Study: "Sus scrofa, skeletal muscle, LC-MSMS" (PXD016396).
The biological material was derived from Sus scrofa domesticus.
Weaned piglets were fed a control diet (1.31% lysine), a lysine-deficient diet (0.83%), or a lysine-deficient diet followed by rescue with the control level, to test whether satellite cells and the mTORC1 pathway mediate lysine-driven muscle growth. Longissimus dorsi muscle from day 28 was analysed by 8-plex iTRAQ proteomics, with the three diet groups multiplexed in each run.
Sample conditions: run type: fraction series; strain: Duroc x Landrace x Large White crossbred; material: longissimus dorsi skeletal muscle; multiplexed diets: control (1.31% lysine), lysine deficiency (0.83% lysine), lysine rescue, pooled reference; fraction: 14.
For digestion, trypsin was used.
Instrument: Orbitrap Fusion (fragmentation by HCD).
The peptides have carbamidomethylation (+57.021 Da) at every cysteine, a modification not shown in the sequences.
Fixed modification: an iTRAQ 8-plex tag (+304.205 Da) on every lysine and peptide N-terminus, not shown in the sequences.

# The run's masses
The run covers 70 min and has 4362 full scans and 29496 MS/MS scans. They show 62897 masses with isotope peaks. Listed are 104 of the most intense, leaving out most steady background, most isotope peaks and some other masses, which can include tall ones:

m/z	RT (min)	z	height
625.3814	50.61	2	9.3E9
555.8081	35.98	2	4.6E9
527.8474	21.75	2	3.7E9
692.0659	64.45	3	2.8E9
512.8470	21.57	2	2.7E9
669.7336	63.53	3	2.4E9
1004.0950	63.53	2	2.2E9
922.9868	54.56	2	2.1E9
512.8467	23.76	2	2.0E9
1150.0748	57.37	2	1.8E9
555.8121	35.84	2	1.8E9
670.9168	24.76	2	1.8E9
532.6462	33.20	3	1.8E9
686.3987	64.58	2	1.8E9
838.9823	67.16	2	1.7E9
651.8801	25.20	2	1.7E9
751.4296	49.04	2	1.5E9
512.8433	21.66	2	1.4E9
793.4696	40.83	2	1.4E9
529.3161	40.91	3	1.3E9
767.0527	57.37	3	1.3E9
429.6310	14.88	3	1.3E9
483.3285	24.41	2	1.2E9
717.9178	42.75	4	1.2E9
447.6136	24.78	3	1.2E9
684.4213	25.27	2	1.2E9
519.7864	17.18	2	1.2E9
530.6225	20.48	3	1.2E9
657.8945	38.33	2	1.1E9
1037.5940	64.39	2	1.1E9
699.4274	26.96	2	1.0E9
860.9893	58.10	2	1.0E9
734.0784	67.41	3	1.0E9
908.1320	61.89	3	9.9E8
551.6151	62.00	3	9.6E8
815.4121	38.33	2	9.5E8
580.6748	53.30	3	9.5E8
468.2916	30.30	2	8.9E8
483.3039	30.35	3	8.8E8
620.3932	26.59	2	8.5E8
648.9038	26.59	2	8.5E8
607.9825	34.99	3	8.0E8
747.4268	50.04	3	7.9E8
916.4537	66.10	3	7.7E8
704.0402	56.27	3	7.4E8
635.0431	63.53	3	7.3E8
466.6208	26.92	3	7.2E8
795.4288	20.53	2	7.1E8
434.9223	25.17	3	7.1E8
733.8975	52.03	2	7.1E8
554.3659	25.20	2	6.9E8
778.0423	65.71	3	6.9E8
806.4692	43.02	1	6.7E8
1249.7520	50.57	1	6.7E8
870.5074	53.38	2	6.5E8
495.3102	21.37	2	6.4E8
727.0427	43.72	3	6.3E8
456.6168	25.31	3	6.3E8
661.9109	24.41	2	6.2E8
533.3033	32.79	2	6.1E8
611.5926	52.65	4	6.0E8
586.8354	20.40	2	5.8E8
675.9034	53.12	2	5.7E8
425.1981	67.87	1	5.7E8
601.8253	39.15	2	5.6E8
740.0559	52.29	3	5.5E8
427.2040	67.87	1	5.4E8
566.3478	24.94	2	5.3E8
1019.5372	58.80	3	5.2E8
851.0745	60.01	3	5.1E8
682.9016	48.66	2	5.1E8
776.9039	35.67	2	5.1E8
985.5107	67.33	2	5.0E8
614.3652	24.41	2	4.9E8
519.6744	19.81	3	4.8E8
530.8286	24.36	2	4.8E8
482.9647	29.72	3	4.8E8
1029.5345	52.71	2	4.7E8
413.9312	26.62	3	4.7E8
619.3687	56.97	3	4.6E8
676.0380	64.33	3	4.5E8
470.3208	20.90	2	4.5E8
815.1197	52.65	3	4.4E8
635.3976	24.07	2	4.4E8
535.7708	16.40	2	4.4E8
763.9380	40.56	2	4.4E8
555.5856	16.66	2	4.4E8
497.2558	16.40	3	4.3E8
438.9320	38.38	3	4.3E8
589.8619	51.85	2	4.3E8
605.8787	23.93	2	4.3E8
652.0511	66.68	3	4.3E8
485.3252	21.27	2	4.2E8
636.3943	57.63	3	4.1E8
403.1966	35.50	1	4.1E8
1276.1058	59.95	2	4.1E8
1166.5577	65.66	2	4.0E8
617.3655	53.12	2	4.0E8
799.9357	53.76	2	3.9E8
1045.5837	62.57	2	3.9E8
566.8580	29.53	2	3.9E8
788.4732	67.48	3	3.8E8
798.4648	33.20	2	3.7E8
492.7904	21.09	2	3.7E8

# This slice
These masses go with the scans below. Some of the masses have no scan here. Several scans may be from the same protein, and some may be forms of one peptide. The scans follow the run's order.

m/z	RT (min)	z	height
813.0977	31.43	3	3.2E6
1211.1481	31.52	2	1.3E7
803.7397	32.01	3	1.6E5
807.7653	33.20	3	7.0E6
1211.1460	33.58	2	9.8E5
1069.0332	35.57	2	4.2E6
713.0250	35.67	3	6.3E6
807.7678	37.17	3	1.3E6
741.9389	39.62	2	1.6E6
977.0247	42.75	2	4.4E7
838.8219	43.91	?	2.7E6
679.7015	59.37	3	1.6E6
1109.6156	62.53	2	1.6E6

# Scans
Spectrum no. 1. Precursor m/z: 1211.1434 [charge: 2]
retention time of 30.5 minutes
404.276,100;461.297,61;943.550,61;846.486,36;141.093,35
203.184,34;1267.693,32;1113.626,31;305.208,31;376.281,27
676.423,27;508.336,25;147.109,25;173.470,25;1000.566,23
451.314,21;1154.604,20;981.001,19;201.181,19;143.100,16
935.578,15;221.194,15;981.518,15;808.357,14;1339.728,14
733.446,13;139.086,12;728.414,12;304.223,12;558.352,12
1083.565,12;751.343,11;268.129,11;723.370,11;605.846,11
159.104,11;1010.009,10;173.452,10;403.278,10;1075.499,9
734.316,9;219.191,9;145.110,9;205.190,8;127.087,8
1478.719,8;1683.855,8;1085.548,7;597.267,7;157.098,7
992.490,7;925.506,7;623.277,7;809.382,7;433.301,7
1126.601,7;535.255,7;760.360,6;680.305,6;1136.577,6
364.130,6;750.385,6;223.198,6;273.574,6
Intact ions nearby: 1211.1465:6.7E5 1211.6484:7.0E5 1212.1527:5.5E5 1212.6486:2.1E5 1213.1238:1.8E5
Peak identities:
268.129  int. GPP(+15.99)
376.281  a1
404.276  b1
433.301  a2
451.314  y1
461.297  b2
508.336  y2
558.352  b3
605.846  y10^2+
676.423  y4
728.414  b5
733.446  y5
846.486  y6
943.550  y7
981.001  y19^2+
1000.566  y8
1083.565  b9
1113.626  y9
1126.601  a10
1136.577  b10-H2O
1154.604  b10
1267.693  y11
1478.719  b14
Assignment: VGPP(+15.99)GPSGNAGPP(+15.99)GPP(+15.99)GPAGK [more likely than not]

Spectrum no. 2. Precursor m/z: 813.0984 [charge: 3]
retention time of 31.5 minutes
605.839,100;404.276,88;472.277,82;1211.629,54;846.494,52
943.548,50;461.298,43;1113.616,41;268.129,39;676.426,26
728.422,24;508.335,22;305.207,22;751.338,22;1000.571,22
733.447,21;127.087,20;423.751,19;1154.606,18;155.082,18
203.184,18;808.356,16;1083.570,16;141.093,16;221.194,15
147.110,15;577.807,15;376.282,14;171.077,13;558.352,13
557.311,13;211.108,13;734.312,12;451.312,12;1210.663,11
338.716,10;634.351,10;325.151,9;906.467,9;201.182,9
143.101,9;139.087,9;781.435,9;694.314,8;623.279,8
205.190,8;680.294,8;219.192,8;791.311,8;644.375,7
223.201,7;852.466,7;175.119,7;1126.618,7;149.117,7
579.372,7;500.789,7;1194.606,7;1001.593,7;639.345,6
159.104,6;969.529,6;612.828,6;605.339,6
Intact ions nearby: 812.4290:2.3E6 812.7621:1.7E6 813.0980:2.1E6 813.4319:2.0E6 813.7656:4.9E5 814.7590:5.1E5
Peak identities:
127.087  int. GP-CO
155.082  int. GP
171.077  int. P(+15.99)G
211.108  int. PP(+15.99)
268.129  int. GPP(+15.99)
325.151  int. GPP(+15.99)G
338.716  y4^2+
376.282  a1
404.276  b1
423.751  y6^2+
451.312  y1
461.298  b2
472.277  y7^2+
500.789  y8^2+
508.335  y2
557.311  y9^2+
558.352  b3
579.372  y3
676.426  y4
728.422  b5
733.447  y5
846.494  y6
943.548  y7
969.529  b8
1000.571  y8
1083.570  b9
1113.616  y9
1126.618  a10
1154.606  b10
1194.606  b11-NH3
1211.629  b11
Assignment: VGPP(+15.99)GPSGNAGP(+15.99)P(+15.99)GPP(+15.99)GPAGK [more likely than not]

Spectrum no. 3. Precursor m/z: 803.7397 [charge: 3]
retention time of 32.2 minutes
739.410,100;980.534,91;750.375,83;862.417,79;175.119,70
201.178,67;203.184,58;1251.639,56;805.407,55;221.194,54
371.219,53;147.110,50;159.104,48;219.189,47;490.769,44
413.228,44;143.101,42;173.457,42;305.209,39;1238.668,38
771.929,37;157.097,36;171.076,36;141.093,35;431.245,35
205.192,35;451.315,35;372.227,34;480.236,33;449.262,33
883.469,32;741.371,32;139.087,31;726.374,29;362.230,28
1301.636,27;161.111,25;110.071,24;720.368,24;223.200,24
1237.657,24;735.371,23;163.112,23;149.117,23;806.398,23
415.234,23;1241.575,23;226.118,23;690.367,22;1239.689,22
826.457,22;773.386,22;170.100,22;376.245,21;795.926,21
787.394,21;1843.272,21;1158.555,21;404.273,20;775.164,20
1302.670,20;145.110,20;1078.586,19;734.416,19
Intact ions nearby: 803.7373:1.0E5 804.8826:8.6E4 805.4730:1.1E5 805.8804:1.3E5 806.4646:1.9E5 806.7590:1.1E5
Peak identities:
175.119  y1
226.118  int. GPA
305.209  cleaved tag
362.230  b1
449.262  b2
490.769  y10^2+
690.367  b5
787.394  b6-H2O
805.407  b6
826.457  y8
862.417  b7
883.469  y9
980.534  y10
1158.555  b11
1251.639  y13
Assignment: GSP(+15.99)GADGPAGAP(+15.99)GTPGPQGIAGQR [about even]

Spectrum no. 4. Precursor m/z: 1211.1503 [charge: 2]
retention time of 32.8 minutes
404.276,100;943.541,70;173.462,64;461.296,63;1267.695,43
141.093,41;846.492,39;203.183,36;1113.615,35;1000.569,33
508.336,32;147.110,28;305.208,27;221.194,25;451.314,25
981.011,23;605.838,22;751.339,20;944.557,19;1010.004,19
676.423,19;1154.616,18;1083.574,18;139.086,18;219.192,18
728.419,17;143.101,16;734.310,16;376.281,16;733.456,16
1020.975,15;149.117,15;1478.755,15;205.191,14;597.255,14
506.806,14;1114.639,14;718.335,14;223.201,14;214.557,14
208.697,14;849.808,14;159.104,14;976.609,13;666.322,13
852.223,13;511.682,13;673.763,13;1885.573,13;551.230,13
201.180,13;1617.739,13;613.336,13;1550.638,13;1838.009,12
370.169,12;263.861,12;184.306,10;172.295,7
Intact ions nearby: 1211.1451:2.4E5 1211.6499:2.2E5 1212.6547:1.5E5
Peak identities:
305.208  cleaved tag
376.281  a1
404.276  b1
451.314  y1
461.296  b2
508.336  y2
605.838  y10^2+
676.423  y4
728.419  b5
733.456  y5
846.492  y6
943.541  y7
981.011  y19^2+
1000.569  y8
1083.574  b9
1113.615  y9
1154.616  b10
1267.695  y11
1478.755  b14
Assignment: VGPP(+15.99)GPSGNAGPP(+15.99)GPP(+15.99)GPAGK [more likely than not]

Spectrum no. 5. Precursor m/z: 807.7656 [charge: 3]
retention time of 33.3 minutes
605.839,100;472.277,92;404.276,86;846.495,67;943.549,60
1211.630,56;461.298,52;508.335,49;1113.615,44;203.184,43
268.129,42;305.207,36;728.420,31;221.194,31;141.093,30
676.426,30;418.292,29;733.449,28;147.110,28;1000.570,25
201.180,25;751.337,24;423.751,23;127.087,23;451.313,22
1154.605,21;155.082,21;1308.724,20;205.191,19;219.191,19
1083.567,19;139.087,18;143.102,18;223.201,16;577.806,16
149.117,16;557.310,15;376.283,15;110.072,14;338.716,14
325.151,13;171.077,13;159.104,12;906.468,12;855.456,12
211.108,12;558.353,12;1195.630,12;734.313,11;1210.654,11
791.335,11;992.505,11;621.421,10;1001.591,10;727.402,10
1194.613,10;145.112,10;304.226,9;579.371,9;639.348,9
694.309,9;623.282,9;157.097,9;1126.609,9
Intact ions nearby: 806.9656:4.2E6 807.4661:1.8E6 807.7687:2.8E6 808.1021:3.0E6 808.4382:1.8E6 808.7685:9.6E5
Peak identities:
127.087  int. GP-CO
155.082  int. GP
171.077  int. P(+15.99)G
211.108  int. PP(+15.99)
268.129  int. GPP(+15.99)
325.151  int. GPP(+15.99)G
338.716  y4^2+
376.283  a1
404.276  b1
423.751  y6^2+
451.313  y1
461.298  b2
472.277  y7^2+
508.335  y2
557.310  y9^2+
558.353  b3
579.371  y3
605.839  y10^2+
676.426  y4
728.420  b5
733.449  y5
846.495  y6
943.549  y7
1000.570  y8
1083.567  b9
1113.615  y9
1126.609  a10
1154.605  b10
1194.613  b11-NH3
1210.654  y10
1211.630  b11
Assignment: VGPP(+15.99)GPSGNAGPP(+15.99)GPP(+15.99)GPAGK [more likely than not]

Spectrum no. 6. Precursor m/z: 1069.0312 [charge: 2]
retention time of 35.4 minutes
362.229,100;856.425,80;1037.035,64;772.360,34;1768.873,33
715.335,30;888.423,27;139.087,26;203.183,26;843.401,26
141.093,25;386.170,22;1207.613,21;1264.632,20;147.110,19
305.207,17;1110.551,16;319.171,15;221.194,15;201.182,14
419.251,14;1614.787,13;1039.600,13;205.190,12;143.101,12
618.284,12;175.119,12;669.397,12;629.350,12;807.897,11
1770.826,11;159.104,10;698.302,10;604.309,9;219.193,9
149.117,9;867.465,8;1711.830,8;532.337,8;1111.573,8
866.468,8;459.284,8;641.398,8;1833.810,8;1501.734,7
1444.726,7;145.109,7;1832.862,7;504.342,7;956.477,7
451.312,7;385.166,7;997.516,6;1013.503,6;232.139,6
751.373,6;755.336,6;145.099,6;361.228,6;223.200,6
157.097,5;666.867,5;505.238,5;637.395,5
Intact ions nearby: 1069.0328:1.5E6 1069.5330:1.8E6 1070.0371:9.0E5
Peak identities:
175.119  y1
232.139  y2
319.171  y3
362.229  b1
459.284  b2
505.238  y5
604.309  y13^2+
618.284  y6
629.350  b4
698.302  y7-NH3
715.335  y7
755.336  y8-NH3
772.360  y8
843.401  y9
856.425  y19-CH4SO^2+
866.468  b7-CH4SO
867.465  b7-CH4SO M+1
888.423  y19^2+
956.477  y10
1013.503  y11
1037.035  p-CH4SO^2+
1110.551  y12
1207.613  y13
1264.632  y14
1444.726  y16-CH4SO
1501.734  y17-CH4SO
1614.787  y18-CH4SO
1711.830  y19-CH4SO
Assignment: GPP(+15.99)GPM(+15.99)GPPGLAGPP(+15.99)GESGR [about even] or GPP(+15.99)GP(+15.99)MGPPGLAGPP(+15.99)GESGR [less likely]

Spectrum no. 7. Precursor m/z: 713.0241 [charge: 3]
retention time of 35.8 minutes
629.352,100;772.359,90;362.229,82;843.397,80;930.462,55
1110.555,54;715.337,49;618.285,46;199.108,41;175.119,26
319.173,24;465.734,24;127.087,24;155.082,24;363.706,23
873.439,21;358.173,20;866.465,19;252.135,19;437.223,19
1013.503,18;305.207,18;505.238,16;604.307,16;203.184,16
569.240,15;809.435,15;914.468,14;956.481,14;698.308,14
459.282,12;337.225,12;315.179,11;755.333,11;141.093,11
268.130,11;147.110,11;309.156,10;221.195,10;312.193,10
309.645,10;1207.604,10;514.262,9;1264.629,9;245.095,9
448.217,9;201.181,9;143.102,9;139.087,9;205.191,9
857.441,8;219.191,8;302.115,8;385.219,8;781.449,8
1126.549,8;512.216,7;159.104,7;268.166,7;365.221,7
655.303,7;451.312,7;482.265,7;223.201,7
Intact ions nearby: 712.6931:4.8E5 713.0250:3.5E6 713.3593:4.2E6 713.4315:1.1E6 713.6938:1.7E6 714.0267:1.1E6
Peak identities:
127.087  int. GP-CO
155.082  int. GP
175.119  y1
245.095  int. PM(+15.99)
252.135  int. GPP
268.130  int. PP(+15.99)G
268.166  int. PGL
302.115  int. GPM(+15.99)
309.156  int. GPPG
309.645  y6^2+
319.173  y3
358.173  y7^2+
365.221  int. PPGL
448.217  y4
459.282  b2
505.238  y5
512.216  int. PP(+15.99)GPM(+15.99)
569.240  int. PP(+15.99)GPM(+15.99)G
604.307  y13^2+
618.285  y6
629.352  b4
698.308  y7-NH3
715.337  y7
755.333  y8-NH3
772.359  y8
843.397  y9
866.465  b7-CH4SO
873.439  b6
930.462  b7
956.481  y10
1013.503  y11
1110.555  y12
1207.604  y13
1264.629  y14
Assignment: GPP(+15.99)GPM(+15.99)GPPGLAGPP(+15.99)GESGR [more likely than not] or GPP(+15.99)GP(+15.99)MGPPGLAGPP(+15.99)GESGR [less likely]

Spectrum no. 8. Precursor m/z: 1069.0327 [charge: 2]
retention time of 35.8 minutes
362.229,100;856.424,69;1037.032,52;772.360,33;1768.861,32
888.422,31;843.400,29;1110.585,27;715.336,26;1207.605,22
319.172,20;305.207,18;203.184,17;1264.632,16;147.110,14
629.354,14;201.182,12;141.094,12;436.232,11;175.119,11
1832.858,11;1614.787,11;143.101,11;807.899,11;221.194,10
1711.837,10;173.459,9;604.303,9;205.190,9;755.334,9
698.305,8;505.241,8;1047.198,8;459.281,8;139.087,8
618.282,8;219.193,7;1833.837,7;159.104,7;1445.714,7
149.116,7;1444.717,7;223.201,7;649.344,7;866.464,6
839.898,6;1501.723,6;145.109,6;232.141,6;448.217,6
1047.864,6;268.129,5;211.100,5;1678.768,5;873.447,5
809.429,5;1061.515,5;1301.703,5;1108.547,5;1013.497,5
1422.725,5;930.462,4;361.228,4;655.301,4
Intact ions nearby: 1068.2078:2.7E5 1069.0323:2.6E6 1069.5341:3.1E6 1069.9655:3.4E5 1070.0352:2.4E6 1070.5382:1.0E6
Peak identities:
175.119  y1
232.141  y2
268.129  int. PP(+15.99)G
319.172  y3
362.229  b1
448.217  y4
459.281  b2
505.241  y5
604.303  y13^2+
618.282  y6
629.354  b4
698.305  y7-NH3
715.336  y7
755.334  y8-NH3
772.360  y8
807.899  y18-CH4SO^2+
839.898  y18^2+
843.400  y9
856.424  y19-CH4SO^2+
866.464  b7-CH4SO
873.447  b6
888.422  y19^2+
930.462  b7
1013.497  y11
1037.032  p-CH4SO^2+
1207.605  y13
1264.632  y14
1422.725  b13
1444.717  y16-CH4SO
1445.714  y16-CH4SO M+1
1614.787  y18-CH4SO
1678.768  y18
1711.837  y19-CH4SO
Assignment: GPP(+15.99)GPM(+15.99)GPPGLAGPP(+15.99)GESGR [about even] or GPP(+15.99)GP(+15.99)MGPPGLAGPP(+15.99)GESGR [less likely]

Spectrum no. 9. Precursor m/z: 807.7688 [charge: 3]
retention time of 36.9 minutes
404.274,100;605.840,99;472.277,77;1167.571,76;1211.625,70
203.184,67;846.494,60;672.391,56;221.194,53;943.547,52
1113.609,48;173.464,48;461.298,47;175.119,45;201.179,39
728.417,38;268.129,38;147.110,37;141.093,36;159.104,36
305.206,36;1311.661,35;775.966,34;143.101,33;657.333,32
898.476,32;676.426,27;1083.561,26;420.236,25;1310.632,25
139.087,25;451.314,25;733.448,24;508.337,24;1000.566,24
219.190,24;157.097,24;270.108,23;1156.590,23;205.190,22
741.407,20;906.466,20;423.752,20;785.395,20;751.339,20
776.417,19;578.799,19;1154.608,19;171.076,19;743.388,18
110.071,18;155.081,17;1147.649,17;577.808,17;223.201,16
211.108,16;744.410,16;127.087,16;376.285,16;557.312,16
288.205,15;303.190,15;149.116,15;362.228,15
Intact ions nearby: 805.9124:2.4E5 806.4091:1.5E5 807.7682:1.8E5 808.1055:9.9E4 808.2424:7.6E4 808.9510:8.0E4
Peak identities:
268.129  int. GPP(+15.99)
376.285  a1
404.274  b1
423.752  y6^2+
451.314  y1
461.298  b2
472.277  y7^2+
508.337  y2
557.312  y9^2+
605.840  y10^2+
676.426  y4
728.417  b5
733.448  y5
846.494  y6
943.547  y7
1000.566  y8
1083.561  b9
1113.609  y9
1154.608  b10
1211.625  b11
Assignment: VGPP(+15.99)GPSGNAGPP(+15.99)GPP(+15.99)GPAGK [more likely than not]

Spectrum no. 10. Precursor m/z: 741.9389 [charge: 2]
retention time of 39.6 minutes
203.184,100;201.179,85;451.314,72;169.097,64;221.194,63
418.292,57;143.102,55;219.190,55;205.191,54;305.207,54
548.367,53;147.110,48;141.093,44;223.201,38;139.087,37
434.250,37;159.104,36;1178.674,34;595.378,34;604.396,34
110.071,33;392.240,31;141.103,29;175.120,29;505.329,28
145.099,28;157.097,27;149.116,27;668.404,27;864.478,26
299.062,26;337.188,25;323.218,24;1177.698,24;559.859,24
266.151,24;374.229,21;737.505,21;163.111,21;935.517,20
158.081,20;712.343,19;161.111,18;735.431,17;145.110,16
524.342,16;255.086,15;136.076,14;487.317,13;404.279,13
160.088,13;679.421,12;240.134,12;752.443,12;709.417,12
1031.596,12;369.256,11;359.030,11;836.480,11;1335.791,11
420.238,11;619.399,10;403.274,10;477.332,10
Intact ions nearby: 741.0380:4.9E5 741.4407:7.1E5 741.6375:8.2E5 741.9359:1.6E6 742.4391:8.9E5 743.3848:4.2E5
Peak identities:
392.240  b1
451.314  y1
477.332  a2
487.317  b2-H2O
505.329  b2
548.367  y2
604.396  b3
619.399  y3
735.431  b4
836.480  a5
864.478  b5
935.517  b6
Assignment: SLVMEAPK [almost certain]

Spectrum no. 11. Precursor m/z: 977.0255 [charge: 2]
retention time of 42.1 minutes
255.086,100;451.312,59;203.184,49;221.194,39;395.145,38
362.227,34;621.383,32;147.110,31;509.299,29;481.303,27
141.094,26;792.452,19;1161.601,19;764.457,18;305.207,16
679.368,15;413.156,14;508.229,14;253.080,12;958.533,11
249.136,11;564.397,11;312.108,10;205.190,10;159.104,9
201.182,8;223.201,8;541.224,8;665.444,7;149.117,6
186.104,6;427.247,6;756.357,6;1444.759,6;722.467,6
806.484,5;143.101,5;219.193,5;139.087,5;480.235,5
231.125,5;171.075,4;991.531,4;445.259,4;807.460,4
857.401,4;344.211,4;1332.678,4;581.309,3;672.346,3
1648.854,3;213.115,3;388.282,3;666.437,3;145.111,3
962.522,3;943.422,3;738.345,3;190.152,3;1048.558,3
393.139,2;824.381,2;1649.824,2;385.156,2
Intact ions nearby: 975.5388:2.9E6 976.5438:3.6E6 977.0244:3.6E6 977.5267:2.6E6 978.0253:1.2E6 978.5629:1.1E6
Peak identities:
362.227  b1
451.312  y1
481.303  a2
509.299  b2
541.224  int. P(+15.99)GPSGE
581.309  y9^2+
621.383  y3
679.368  b4
764.457  a5
792.452  b5
807.460  y5
962.522  b7
991.531  y7
1048.558  y8
1161.601  y9
1332.678  b11
1444.759  y12
Assignment: GFP(+15.99)GLP(+15.99)GPSGEP(+15.99)GK [more likely than not]

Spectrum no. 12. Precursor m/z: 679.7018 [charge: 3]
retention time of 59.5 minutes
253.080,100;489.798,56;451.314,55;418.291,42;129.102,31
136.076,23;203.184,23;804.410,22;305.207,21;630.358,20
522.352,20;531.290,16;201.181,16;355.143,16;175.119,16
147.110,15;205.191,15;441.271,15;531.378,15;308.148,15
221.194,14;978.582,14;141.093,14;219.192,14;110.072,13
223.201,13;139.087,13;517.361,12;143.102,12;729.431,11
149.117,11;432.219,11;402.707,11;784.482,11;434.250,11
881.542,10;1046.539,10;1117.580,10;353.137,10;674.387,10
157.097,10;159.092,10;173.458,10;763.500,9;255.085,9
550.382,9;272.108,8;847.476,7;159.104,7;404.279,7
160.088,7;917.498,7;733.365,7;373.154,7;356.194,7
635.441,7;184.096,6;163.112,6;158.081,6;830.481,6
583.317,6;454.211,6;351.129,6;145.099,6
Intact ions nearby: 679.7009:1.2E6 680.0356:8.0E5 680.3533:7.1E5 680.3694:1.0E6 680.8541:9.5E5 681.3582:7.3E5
Peak identities:
175.119  y1
418.291  b1
432.219  y4
531.290  y5
531.378  b2
630.358  y6
729.431  y7
Assignment: LLFSADNNEVVVGAER [highly likely]

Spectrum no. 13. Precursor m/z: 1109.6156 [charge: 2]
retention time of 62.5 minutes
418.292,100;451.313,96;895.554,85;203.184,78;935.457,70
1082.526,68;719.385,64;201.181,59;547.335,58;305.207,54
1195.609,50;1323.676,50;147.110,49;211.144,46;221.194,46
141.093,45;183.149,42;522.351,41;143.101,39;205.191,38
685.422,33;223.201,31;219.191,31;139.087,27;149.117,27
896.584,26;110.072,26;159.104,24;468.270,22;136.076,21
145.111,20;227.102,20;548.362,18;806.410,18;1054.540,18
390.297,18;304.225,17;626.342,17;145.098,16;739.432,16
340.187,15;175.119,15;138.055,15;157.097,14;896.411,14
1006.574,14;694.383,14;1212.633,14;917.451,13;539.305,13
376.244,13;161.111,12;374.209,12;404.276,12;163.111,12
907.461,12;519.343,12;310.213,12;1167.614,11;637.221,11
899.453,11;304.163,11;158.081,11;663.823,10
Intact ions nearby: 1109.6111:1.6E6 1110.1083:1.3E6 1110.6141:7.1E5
Peak identities:
136.076  immonium Y
183.149  int. PL-CO
211.144  int. PL
390.297  a1
418.292  b1
451.313  y1
519.343  a2
522.351  y2
547.335  b2
685.422  y3
719.385  b4
806.410  b5
895.554  y5
907.461  a6
917.451  b6-H2O
935.457  b6
1006.574  y6-NH3
1082.526  b7
1167.614  a8
1195.609  b8
1323.676  b9
Assignment: LEGDSEFLQPLYAK [almost certain]

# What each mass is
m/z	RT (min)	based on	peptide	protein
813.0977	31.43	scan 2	VGPP(+15.99)GPSGNAGP(+15.99)P(+15.99)GPP(+15.99)GPAGK (uncertain)	COL1A1, if the peptide is right
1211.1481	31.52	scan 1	VGPP(+15.99)GPSGNAGPP(+15.99)GPP(+15.99)GPAGK (uncertain)	COL1A1, if the peptide is right
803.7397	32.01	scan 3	GSP(+15.99)GADGPAGAP(+15.99)GTPGPQGIAGQR (only a guess)	COL1A1, if the peptide is right
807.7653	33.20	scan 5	VGPP(+15.99)GPSGNAGPP(+15.99)GPP(+15.99)GPAGK (uncertain)	COL1A1, if the peptide is right
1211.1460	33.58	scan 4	VGPP(+15.99)GPSGNAGPP(+15.99)GPP(+15.99)GPAGK (uncertain)	COL1A1, if the peptide is right
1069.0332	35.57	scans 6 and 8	GPP(+15.99)GPM(+15.99)GPPGLAGPP(+15.99)GESGR (uncertain)	COL1A1, if the peptide is right
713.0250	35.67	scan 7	GPP(+15.99)GPM(+15.99)GPPGLAGPP(+15.99)GESGR (uncertain)	COL1A1, if the peptide is right
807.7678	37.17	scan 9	VGPP(+15.99)GPSGNAGPP(+15.99)GPP(+15.99)GPAGK (uncertain)	COL1A1, if the peptide is right
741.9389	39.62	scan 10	SLVMEAPK	Sarcoglycan delta (A0A8D0RKJ9)
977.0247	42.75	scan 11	GFP(+15.99)GLP(+15.99)GPSGEP(+15.99)GK (uncertain)	COL1A1, if the peptide is right
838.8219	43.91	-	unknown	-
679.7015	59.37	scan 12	LLFSADNNEVVVGAER	Sarcoglycan delta (A0A8D0RKJ9)
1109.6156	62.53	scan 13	LEGDSEFLQPLYAK	Sarcoglycan delta (A0A8D0RKJ9)

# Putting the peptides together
- Scans 10, 12 and 13: 3 peptides of Sarcoglycan delta (A0A8D0RKJ9). These scans cover residues 78-91, 147-162 and 198-205 of its 297 residues.